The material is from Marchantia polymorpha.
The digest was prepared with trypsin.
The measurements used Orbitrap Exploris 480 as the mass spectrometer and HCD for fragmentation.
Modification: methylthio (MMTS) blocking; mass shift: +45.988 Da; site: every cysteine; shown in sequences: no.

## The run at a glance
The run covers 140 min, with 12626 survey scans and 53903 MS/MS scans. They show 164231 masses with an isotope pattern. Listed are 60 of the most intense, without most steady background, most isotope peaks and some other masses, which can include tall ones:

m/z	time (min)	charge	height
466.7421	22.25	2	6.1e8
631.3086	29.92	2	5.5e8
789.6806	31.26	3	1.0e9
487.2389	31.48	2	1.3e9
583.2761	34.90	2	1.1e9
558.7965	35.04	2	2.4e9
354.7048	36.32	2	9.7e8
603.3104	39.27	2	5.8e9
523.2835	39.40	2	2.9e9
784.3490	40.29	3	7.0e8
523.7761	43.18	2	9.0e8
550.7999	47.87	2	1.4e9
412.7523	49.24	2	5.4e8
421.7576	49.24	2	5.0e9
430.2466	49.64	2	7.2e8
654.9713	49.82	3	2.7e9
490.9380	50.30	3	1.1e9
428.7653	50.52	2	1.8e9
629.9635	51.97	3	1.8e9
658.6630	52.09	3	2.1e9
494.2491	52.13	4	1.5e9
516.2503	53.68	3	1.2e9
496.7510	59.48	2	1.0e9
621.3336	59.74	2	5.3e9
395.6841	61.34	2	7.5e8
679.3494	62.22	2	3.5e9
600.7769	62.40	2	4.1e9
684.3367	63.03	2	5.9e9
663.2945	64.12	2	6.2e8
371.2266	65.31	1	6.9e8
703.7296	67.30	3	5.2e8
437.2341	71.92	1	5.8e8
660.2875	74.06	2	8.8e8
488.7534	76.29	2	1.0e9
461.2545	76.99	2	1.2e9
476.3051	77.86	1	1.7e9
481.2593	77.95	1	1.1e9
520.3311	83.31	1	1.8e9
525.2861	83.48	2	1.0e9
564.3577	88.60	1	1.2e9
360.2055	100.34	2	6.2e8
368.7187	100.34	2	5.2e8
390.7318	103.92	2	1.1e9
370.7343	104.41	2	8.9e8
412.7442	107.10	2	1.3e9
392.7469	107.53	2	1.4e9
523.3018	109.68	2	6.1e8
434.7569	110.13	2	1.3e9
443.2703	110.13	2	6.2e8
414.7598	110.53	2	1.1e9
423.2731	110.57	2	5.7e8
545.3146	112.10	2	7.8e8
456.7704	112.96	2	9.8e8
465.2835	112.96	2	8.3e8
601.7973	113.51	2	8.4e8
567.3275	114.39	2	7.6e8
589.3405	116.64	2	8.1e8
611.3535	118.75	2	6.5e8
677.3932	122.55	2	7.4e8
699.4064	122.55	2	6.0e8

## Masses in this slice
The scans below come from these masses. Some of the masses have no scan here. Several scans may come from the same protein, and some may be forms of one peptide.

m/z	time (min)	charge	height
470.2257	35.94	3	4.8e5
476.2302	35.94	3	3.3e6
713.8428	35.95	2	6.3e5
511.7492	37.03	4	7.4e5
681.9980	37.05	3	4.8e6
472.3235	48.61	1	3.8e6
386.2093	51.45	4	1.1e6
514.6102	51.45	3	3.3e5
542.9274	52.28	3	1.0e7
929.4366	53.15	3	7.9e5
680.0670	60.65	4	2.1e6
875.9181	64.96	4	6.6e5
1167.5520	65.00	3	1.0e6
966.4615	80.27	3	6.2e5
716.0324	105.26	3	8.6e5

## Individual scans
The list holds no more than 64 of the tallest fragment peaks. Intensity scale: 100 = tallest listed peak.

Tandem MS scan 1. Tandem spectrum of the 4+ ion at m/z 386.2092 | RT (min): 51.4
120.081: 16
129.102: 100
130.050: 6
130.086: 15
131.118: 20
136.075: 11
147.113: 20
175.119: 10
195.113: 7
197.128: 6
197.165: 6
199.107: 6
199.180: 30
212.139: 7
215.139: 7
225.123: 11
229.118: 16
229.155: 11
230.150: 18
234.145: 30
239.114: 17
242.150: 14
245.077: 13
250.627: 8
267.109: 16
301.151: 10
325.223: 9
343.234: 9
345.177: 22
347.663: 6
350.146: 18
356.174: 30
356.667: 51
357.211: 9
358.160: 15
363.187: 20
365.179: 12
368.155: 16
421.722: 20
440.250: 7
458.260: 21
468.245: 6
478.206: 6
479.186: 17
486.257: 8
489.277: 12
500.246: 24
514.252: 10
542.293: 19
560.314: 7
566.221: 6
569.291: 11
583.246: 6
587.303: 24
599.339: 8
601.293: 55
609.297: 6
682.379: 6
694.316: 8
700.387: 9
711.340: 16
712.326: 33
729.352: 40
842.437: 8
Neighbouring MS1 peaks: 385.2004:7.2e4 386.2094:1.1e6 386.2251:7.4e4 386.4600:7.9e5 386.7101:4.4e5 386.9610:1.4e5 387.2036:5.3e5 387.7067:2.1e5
Marked peaks:
y1-18: 129.102
y5: 601.293
y6-17^2: 356.667
y6: 729.352
y6-17: 712.326
y6-18^2: 356.174
y2: 234.145
y4: 500.246
b5: 587.303
y3-18: 345.177
b4: 458.260
y1: 147.113
y3: 363.187
y7^2: 421.722
THE-18 internal: 350.146
b2: 230.150
TH internal: 239.114
HE internal: 267.109
LD internal: 229.118
y6-18: 711.340
THE internal: 368.155
LDE internal: 358.160
y1-17: 130.086
IQ internal: 242.150
DE internal: 245.077
y6^2: 365.179
b5-18: 569.291
y5^2: 301.151
b3-18: 325.223
b3: 343.234
KLD internal: 357.211
b6: 700.387
KLDE internal: 486.257
y4^2: 250.627
y7: 842.437
b2-18: 212.139
b4-18: 440.250
b6-18: 682.379
Best hit: TKLDELIQTHESK
Probability: 99%
Could also be: none
Protein: Uncharacterized protein (AXG93_163s1270, A0A176VCA7)

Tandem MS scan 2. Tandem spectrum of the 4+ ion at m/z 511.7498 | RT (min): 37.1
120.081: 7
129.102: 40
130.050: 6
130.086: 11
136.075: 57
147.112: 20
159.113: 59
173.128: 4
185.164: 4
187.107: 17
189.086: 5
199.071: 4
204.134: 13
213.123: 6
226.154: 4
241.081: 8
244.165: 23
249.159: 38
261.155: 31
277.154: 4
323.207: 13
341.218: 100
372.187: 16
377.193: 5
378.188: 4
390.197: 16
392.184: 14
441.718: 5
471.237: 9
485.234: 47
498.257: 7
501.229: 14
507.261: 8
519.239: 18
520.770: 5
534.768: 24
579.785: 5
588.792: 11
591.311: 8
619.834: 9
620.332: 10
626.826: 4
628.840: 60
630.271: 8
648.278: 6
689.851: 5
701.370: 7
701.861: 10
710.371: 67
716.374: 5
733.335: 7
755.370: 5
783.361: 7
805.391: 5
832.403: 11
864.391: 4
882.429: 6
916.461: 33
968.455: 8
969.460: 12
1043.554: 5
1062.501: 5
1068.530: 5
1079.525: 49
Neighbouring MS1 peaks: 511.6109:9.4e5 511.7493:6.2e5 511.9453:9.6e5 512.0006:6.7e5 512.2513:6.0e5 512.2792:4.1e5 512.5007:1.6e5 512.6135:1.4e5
Marked peaks:
VIAG internal: 341.218
a2: 159.113
b9^2: 485.234
y1-18: 129.102
y3: 261.155
b10^2: 534.768
y1: 147.112
y5: 519.239
b2: 187.107
y4: 390.197
y4-18: 372.187
y5-18: 501.229
y2: 204.134
b9: 969.460
b8: 832.403
y1-17: 130.086
y6-18: 630.271
b11^2: 591.311
b7: 733.335
y6: 648.278
b14-18^2: 689.851
b10: 1068.530
b12^2: 626.826
Best hit: SVSTDKDVHVIAGSEEEGGK
Probability: 99%
Could also be: none
Protein: Uncharacterized protein (AXG93_163s1270, A0A176VCA7)

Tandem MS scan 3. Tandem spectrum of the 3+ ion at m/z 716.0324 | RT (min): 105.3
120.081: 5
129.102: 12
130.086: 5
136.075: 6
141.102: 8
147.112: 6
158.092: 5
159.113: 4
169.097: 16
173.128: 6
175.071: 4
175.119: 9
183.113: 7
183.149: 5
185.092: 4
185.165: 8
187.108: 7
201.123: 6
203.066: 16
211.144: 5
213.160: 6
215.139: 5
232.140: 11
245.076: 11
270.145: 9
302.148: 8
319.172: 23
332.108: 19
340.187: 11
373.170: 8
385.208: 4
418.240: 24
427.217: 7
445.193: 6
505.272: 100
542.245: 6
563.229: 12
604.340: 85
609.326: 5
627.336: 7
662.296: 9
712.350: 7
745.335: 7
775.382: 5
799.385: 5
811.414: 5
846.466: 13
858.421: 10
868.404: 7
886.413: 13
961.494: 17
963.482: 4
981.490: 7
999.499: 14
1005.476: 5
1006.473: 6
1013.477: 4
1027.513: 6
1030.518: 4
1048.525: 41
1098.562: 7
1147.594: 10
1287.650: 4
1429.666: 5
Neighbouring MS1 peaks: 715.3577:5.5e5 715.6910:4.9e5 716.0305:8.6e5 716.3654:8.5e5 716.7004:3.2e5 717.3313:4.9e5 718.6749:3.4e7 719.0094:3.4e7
Marked peaks:
y5: 505.272
y6: 604.340
y10: 1048.525
y4: 418.240
y3: 319.172
ESD internal: 332.108
y9: 961.494
VS-18 internal: 169.097
SD internal: 203.066
b10: 999.499
y8: 846.466
b9: 886.413
PLE internal: 340.187
DE internal: 245.076
y2: 232.140
y11: 1147.594
a9: 858.421
b3-18: 270.145
y1: 175.119
LV-28 internal: 185.165
SDGL internal: 373.170
y3-17: 302.148
VS internal: 187.108
SPLE internal: 427.217
b9-18: 868.404
b10-18: 981.490
b11: 1098.562
b6: 627.336
b2-18: 183.113
PLESD internal: 542.245
a2: 173.128
b2: 201.123
LV internal: 213.160
LESD internal: 445.193
PL internal: 211.144
b6-18: 609.326
PL-28 internal: 183.149
b14: 1429.666
y1-17: 158.092
b4: 385.208
VS-28 internal: 159.113
y10-18: 1030.518
SP internal: 185.092
SS internal: 175.071
Best hit: LSSPLESDGLVSDELVSVSGR
Probability: 99%
Could also be: none
Protein: Uncharacterized protein (AXG93_163s1270, A0A176VCA7)

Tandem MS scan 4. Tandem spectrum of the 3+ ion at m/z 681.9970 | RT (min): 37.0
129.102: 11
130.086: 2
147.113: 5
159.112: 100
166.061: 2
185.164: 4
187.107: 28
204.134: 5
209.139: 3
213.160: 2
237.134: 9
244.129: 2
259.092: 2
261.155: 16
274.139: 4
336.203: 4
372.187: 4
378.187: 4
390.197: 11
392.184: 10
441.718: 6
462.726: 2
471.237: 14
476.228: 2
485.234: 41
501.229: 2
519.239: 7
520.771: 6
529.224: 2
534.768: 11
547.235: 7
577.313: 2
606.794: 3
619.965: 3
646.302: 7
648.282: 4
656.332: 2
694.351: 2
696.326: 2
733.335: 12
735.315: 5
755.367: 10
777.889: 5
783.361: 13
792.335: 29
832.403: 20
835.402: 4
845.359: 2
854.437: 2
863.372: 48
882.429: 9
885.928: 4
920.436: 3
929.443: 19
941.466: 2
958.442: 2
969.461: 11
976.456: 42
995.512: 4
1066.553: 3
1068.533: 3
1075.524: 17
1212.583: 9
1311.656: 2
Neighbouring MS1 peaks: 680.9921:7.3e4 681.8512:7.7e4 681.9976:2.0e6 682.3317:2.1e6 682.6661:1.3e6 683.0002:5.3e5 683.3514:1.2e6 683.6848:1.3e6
Same neutral mass as scan 2, at another charge and at about the same time. Shared peaks include that scan's b10, b10^2, y1, y2, y3, y4, y5 and y6.
Marked peaks:
a2: 159.112
y9: 863.372
y10: 976.456
b9^2: 485.234
y8: 792.335
b2: 187.107
b8: 832.403
y18^2: 929.443
y11: 1075.524
y3: 261.155
b7: 733.335
y1-18: 129.102
y4: 390.197
b9: 969.461
b10^2: 534.768
VH internal: 237.134
y12: 1212.583
y5: 519.239
y2: 204.134
y7: 735.315
y15^2: 777.889
y1: 147.113
VHV internal: 336.203
y4-18: 372.187
b3: 274.139
y17^2: 885.928
y16^2: 835.402
y6: 648.282
VI-28 internal: 185.164
VH-28 internal: 209.139
y18-18^2: 920.436
b10: 1068.533
y18^3: 619.965
y12^2: 606.794
y9-18: 845.359
y1-17: 130.086
y13: 1311.656
VI internal: 213.160
y3-17: 244.129
y13^2: 656.332
y10-18: 958.442
a9: 941.466
y5-18: 501.229
b9-18^2: 476.228
EE internal: 259.092
Best hit: SVSTDKDVHVIAGSEEEGGK
Probability: 99%
Could also be: none
Protein: Uncharacterized protein (AXG93_163s1270, A0A176VCA7)

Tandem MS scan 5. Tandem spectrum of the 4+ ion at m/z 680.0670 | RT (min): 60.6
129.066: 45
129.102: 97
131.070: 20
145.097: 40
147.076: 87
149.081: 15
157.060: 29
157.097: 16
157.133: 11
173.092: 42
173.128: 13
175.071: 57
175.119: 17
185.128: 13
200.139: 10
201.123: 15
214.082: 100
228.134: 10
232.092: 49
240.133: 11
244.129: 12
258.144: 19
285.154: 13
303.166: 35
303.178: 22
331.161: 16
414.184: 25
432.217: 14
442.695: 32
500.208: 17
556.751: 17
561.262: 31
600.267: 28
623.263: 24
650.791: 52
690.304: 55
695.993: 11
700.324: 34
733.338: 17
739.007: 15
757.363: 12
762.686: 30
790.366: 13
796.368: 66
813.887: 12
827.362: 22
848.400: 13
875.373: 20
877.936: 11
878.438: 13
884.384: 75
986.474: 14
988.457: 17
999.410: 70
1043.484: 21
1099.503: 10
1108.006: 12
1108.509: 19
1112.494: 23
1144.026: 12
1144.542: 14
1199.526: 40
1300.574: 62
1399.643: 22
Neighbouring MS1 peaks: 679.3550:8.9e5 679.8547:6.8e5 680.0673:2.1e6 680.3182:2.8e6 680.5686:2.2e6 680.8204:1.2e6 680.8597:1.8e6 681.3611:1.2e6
Marked peaks:
b3-18: 214.082
GV-28 internal: 129.102
a2: 147.076
y7: 884.384
y8: 999.410
y21^3: 796.368
y11: 1300.574
b2: 175.071
y5: 690.304
y11^2: 650.791
b3: 232.092
TA internal: 173.092
TA-28 internal: 145.097
y10: 1199.526
a4: 303.166
y12^2: 700.324
y7^2: 442.695
y4: 561.262
b22^3: 762.686
b2-18: 157.060
y10^2: 600.267
y6^2: 414.184
y9: 1112.494
y2: 303.178
y12: 1399.643
y6: 827.362
y18^2: 1043.484
y19^2 13C: 1108.509
GVT internal: 258.144
y8^2: 500.208
y1: 175.119
y9^2: 556.751
b4: 331.161
GV internal: 157.097
y19^3: 739.007
VT internal: 201.123
VT-28 internal: 173.128
y15^2 13C: 878.438
y14^2: 813.887
y19^2: 1108.006
DK internal: 244.129
GVT-18 internal: 240.133
y18^3: 695.993
y15^2: 877.936
y19-17^2: 1099.503
NI internal: 228.134
NI-28 internal: 200.139
Best hit: SSGVTAEDTDKNIVTSLDGHEEEQR
Probability: 99%
Could also be: none
Protein: Uncharacterized protein (AXG93_163s1270, A0A176VCA7)

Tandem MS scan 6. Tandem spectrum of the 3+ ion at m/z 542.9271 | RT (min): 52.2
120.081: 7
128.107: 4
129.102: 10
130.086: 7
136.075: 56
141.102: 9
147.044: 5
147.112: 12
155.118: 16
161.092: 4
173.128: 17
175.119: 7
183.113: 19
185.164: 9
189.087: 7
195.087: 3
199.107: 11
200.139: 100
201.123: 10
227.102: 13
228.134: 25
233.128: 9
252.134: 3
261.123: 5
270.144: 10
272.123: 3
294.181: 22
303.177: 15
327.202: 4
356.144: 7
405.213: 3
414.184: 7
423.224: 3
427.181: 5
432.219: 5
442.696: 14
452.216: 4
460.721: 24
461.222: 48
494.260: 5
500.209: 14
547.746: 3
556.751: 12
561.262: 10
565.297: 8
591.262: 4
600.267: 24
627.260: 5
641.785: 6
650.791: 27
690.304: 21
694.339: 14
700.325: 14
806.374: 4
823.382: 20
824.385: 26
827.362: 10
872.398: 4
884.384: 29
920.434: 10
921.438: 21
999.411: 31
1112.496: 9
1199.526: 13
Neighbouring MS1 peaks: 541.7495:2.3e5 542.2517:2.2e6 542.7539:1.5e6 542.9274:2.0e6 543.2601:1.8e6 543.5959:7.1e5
Relative to scan 5, the neutral mass is about 1090.48 Da lighter. The peaks in common include scan 5's y8, y8^2, y9, y9^2, y10, y10^2, y11^2 and y12^2.
Marked peaks:
a2: 200.139
y8: 999.411
y7: 884.384
y11^2: 650.791
b2: 228.134
y10^2: 600.267
y5: 690.304
VT-18 internal: 183.113
VT-28 internal: 173.128
y2: 303.177
y8^2: 500.209
y7^2: 442.696
y12^2: 700.325
y10: 1199.526
y9^2: 556.751
y4: 561.262
y6: 827.362
VT internal: 201.123
y9: 1112.496
y6^2: 414.184
y1: 175.119
TS internal: 189.087
y11-18^2: 641.785
y3: 432.219
y10-18^2: 591.262
b3: 327.202
TS-28 internal: 161.092
GH internal: 195.087
y9-18^2: 547.746
Best hit: NIVTSLDGHEEEQR
Probability: 99%
Could also be: none
Protein: Uncharacterized protein (AXG93_163s1270, A0A176VCA7)
Likely interfering peptide: YPEEAAEFK, 2+, precursor 542.25. Ions: y1 147.112, b2 261.123, y2 294.181, y3 423.224, y4 494.260, y5 565.297, y6 694.339, y7 823.382, y8 920.434

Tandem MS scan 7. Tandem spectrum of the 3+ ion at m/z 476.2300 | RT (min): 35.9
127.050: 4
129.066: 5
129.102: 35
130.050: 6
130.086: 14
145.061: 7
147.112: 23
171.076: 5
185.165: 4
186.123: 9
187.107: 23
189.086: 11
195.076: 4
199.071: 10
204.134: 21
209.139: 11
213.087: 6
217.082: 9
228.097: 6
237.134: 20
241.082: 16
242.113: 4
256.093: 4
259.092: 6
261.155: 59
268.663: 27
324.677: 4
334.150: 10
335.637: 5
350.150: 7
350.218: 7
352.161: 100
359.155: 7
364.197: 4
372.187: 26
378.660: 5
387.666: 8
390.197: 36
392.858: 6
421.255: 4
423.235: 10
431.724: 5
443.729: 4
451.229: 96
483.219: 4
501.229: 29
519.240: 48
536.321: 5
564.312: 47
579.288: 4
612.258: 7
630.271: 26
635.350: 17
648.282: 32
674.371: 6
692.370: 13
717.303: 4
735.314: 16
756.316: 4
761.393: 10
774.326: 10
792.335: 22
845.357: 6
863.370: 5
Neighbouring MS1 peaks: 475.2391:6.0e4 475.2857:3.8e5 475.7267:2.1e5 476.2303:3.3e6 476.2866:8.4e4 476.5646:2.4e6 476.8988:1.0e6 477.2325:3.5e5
Compared with scan 4, the neutral mass is about 617.30 Da lighter. The peaks in common include that scan's y2, y3, y4, y5, y6, y7, y8 and y9. Shifted by that mass: scan 4's b9 to 352.161 (b3 here), b10 to 451.229 (b4 here).
Marked peaks:
b3: 352.161
b4: 451.229
y3: 261.155
y5: 519.240
b5: 564.312
y4: 390.197
y1-18: 129.102
y6: 648.282
y5-18: 501.229
y4-18: 372.187
y6-18: 630.271
a2: 187.107
y1: 147.112
y8: 792.335
y2: 204.134
VH internal: 237.134
b6: 635.350
y7: 735.314
EE-18 internal: 241.082
y1-17: 130.086
b7: 692.370
VH-28 internal: 209.139
SE-28 internal: 189.086
y8-18: 774.326
SE-18 internal: 199.071
b8-18: 761.393
a4: 423.235
b3-18: 334.150
SE internal: 217.082
y2-18: 186.123
y8-18^2: 387.666
HVI internal: 350.218
y7-18^2: 359.155
GS internal: 145.061
y9-18: 845.357
EE internal: 259.092
y9: 863.370
a5: 536.321
AG internal: 129.066
y7-18: 717.303
GS-18 internal: 127.050
HVIA internal: 421.255
Best hit: DVHVIAGSEEEGGK
Probability: 99%
Could also be: none
Protein: Uncharacterized protein (AXG93_163s1270, A0A176VCA7)

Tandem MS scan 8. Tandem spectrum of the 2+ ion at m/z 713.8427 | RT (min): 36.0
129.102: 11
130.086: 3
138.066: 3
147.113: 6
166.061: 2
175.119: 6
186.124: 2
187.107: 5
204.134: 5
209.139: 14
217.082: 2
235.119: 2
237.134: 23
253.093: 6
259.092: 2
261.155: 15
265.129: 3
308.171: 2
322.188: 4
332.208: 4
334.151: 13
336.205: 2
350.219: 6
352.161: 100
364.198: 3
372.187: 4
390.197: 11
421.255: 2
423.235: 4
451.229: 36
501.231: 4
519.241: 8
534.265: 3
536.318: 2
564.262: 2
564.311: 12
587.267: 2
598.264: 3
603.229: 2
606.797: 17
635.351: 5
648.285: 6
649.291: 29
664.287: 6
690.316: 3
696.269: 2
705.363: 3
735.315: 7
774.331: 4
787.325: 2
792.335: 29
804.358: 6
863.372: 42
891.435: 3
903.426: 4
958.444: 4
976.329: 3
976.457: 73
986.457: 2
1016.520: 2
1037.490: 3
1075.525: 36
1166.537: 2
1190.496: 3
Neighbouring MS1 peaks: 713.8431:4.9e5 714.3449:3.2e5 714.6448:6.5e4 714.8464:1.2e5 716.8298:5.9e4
Same neutral mass as scan 7, in a different charge state and at about the same time. Recurring here: that scan's y2, y3, y4, y5, y6, y7, y8 and y9.
Marked peaks:
b3: 352.161
y10: 976.457
y9: 863.372
b4: 451.229
y11: 1075.525
y8: 792.335
VH internal: 237.134
y12^2: 606.797
y3: 261.155
VH-28 internal: 209.139
b3-18: 334.151
b5: 564.311
y1-18: 129.102
y4: 390.197
y5: 519.241
y7: 735.315
HVI internal: 350.219
y6: 648.285
y1: 147.113
y2: 204.134
a2: 187.107
b6: 635.351
y10-18: 958.444
a4: 423.235
y4-18: 372.187
y8-18: 774.331
y5-18: 501.231
b10: 1037.490
y1-17: 130.086
VHV internal: 336.205
a5: 536.318
EE internal: 259.092
y2-18: 186.124
HVIA internal: 421.255
b11: 1166.537
SE internal: 217.082
Best hit: DVHVIAGSEEEGGK
Probability: 99%
Could also be: none
Protein: Uncharacterized protein (AXG93_163s1270, A0A176VCA7)

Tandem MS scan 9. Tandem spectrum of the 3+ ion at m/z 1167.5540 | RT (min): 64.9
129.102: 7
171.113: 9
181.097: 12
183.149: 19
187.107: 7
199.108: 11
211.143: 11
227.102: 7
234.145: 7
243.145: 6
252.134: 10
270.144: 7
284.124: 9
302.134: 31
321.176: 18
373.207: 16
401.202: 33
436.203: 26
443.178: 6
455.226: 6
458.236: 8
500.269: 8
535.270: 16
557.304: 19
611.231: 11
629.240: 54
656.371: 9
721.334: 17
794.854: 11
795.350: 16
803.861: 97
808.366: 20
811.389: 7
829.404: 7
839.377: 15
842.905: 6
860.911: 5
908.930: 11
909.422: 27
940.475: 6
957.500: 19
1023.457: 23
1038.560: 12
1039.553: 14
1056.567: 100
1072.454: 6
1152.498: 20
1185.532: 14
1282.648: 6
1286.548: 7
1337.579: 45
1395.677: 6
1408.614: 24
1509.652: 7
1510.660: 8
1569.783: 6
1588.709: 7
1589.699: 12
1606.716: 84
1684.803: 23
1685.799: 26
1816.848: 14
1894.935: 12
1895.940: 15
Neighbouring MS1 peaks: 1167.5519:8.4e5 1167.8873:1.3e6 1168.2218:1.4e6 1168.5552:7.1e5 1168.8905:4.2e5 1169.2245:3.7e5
Marked peaks:
b10: 1056.567
y16^2: 803.861
y16: 1606.716
PESEAD internal: 629.240
y13: 1337.579
b4: 401.202
b3: 302.134
y9: 909.422
b16 13C: 1685.799
y4: 436.203
y14: 1408.614
y10: 1023.457
b16: 1684.803
y8: 808.366
y11: 1152.498
PL-28 internal: 183.149
b9: 957.500
y3: 321.176
y7: 721.334
y5: 535.270
a4: 373.207
y16-17^2: 795.350
b18 13C: 1895.940
y18: 1816.848
y16-17: 1589.699
PT-18 internal: 181.097
b10-18: 1038.560
b18: 1894.935
PT internal: 199.108
y18^2: 908.930
PL internal: 211.143
y16-18^2: 794.854
PTA-18 internal: 252.134
b3-18: 284.124
PT-28 internal: 171.113
y15 13C: 1510.660
b5: 500.269
SQNK internal: 458.236
PTA internal: 270.144
b2: 187.107
y16-18: 1588.709
y15: 1509.652
PE internal: 227.102
b8-18: 811.389
y2: 234.145
y1-18: 129.102
b8: 829.404
PESE internal: 443.178
NK internal: 243.145
b15: 1569.783
PTAGQ internal: 455.226
b16^2: 842.905
b9-17: 940.475
Best hit: VSDVVSQNKVPESEADPLPTAGQENTSGEVDSSK
Probability: 99%
Could also be: none
Protein: Uncharacterized protein (AXG93_163s1270, A0A176VCA7)

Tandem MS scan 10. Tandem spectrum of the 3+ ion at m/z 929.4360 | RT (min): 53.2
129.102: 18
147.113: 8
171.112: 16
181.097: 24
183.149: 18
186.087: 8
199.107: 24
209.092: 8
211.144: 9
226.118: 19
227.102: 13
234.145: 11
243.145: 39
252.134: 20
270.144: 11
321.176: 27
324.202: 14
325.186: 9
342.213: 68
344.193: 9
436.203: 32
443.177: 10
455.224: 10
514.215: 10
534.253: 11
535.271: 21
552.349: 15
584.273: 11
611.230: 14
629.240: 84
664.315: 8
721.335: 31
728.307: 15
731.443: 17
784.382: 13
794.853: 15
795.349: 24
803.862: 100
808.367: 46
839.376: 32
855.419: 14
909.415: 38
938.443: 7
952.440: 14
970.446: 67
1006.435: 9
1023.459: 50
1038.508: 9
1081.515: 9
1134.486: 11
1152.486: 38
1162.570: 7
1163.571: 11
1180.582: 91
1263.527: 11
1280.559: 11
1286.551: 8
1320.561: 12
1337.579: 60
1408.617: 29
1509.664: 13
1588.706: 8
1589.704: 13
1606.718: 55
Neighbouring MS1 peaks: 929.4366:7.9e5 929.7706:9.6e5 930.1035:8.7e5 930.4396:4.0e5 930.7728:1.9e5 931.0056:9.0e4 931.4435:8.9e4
Against scan 9, the neutral mass is about 714.35 Da lighter. Shared peaks include that scan's y8, y9, y10, y13, y14, y15, y16 and y16^2. Moved by the same mass: that scan's b9 to 243.145 (b2 here), b10 to 342.213 (b3 here), b15 to 855.419 (b8 here), b16 to 970.446 (b9 here), b18 to 1180.582 (b11 here).
Marked peaks:
y16^2: 803.862
b11: 1180.582
PESEAD internal: 629.240
b3: 342.213
b9: 970.446
y13: 1337.579
y16: 1606.718
y10: 1023.459
y8: 808.367
b2: 243.145
y9: 909.415
y4: 436.203
y7: 721.335
y14: 1408.617
y3: 321.176
PT internal: 199.107
y16-17^2: 795.349
PT-18 internal: 181.097
y5: 535.271
PTA-18 internal: 252.134
b2-17: 226.118
PL-28 internal: 183.149
y1-18: 129.102
PT-28 internal: 171.112
y16-18^2: 794.853
b9-18: 952.440
b8: 855.419
b3-18: 324.202
y16-17: 1589.704
y15: 1509.664
PE internal: 227.102
b7: 784.382
y13-17: 1320.561
b10^2: 534.253
y11-18: 1134.486
y12-17: 1263.527
y12: 1280.559
PTA internal: 270.144
y2: 234.145
PESE internal: 443.177
PTAGQ internal: 455.224
PESEA internal: 514.215
y10-17: 1006.435
PL internal: 211.144
b3-17: 325.186
y16-18: 1588.706
y1: 147.113
y6: 664.315
GQ internal: 186.087
PE-18 internal: 209.092
b11-18: 1162.570
Best hit: NKVPESEADPLPTAGQENTSGEVDSSK
Probability: 99%
Could also be: none
Protein: Uncharacterized protein (AXG93_163s1270, A0A176VCA7)

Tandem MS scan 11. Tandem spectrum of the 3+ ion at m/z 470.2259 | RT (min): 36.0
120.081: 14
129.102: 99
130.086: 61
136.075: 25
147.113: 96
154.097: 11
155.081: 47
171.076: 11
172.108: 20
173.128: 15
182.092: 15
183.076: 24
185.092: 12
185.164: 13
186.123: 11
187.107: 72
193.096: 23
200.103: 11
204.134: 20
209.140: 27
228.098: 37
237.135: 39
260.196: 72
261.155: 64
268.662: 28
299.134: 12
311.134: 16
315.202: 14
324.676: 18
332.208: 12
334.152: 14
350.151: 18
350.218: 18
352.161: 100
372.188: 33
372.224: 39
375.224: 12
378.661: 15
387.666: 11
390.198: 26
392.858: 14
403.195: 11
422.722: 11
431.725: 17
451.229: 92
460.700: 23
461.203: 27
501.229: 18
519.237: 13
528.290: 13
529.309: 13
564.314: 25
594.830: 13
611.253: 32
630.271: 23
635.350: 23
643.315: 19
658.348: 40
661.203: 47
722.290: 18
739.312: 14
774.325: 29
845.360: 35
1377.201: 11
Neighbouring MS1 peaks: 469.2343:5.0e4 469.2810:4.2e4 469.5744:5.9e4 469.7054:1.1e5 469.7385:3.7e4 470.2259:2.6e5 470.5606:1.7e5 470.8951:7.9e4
Marked peaks: -
Best hit: not identified

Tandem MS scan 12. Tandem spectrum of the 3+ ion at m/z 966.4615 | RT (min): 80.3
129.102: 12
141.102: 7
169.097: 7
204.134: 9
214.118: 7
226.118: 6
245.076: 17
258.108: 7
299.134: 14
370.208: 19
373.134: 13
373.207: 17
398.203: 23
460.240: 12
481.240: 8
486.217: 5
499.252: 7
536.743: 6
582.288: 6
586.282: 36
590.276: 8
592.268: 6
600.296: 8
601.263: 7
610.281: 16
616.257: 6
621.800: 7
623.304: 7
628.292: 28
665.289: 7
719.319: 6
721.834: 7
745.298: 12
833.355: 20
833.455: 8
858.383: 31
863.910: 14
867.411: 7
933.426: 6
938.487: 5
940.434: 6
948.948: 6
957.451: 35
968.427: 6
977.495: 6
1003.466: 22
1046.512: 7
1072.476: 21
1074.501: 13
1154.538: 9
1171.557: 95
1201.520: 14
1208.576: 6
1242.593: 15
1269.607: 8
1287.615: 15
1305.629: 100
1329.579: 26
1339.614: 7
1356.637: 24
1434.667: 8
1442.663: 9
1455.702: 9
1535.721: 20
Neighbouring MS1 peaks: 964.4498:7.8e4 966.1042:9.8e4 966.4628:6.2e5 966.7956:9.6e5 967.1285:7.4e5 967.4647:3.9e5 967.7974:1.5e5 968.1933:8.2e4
Marked peaks:
y11: 1171.557
y11^2: 586.282
b8: 957.451
b7: 858.383
b11: 1329.579
y13: 1356.637
y9: 1003.466
b9: 1072.476
y7: 833.355
ED internal: 245.076
y12: 1242.593
b10: 1201.520
b15^2: 863.910
NEE internal: 373.134
y10: 1074.501
b6: 745.298
y1-18: 129.102
b12: 1442.663
y14: 1455.702
y2: 204.134
b21^2: 1154.538
y5: 590.276
b12^2: 721.834
AP internal: 169.097
EQ internal: 258.108
b11^2: 665.289
AP-28 internal: 141.102
VN internal: 214.118
b10^2: 601.263
y12^2: 621.800
y13-17: 1339.614
b5: 616.257
PAGINE internal: 582.288
b2-17: 226.118
y6: 719.319
b9^2: 536.743
DEQL internal: 486.217
Best hit: KNEEDEIVDEQLVNAPAGINEQEEGK
Probability: 99%
Could also be: none
Protein: Uncharacterized protein (AXG93_163s1270, A0A176VCA7)

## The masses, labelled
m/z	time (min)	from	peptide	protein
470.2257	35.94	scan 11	not assigned	-
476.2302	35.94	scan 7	DVHVIAGSEEEGGK	Uncharacterized protein (A0A176VCA7)
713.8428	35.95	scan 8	DVHVIAGSEEEGGK	Uncharacterized protein (A0A176VCA7)
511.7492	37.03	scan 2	SVSTDKDVHVIAGSEEEGGK	Uncharacterized protein (A0A176VCA7)
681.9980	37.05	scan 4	SVSTDKDVHVIAGSEEEGGK	Uncharacterized protein (A0A176VCA7)
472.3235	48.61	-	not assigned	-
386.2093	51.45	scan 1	TKLDELIQTHESK	Uncharacterized protein (A0A176VCA7)
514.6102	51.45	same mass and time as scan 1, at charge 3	TKLDELIQTHESK	Uncharacterized protein (A0A176VCA7)
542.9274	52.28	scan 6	NIVTSLDGHEEEQR	Uncharacterized protein (A0A176VCA7)
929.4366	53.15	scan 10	NKVPESEADPLPTAGQENTSGEVDSSK	Uncharacterized protein (A0A176VCA7)
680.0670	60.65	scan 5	SSGVTAEDTDKNIVTSLDGHEEEQR	Uncharacterized protein (A0A176VCA7)
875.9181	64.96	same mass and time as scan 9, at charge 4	VSDVVSQNKVPESEADPLPTAGQENTSGEVDSSK	Uncharacterized protein (A0A176VCA7)
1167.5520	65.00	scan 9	VSDVVSQNKVPESEADPLPTAGQENTSGEVDSSK	Uncharacterized protein (A0A176VCA7)
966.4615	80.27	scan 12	KNEEDEIVDEQLVNAPAGINEQEEGK	Uncharacterized protein (A0A176VCA7)
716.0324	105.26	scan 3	LSSPLESDGLVSDELVSVSGR	Uncharacterized protein (A0A176VCA7)

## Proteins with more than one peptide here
- Scans 1, 2, 3, 4, 5, 6, 7, 8, 9, 10 and 12: 9 peptides of Uncharacterized protein (AXG93_163s1270, A0A176VCA7). These scans cover residues 174-220, 226-259 and 306-363 of its 1384 residues.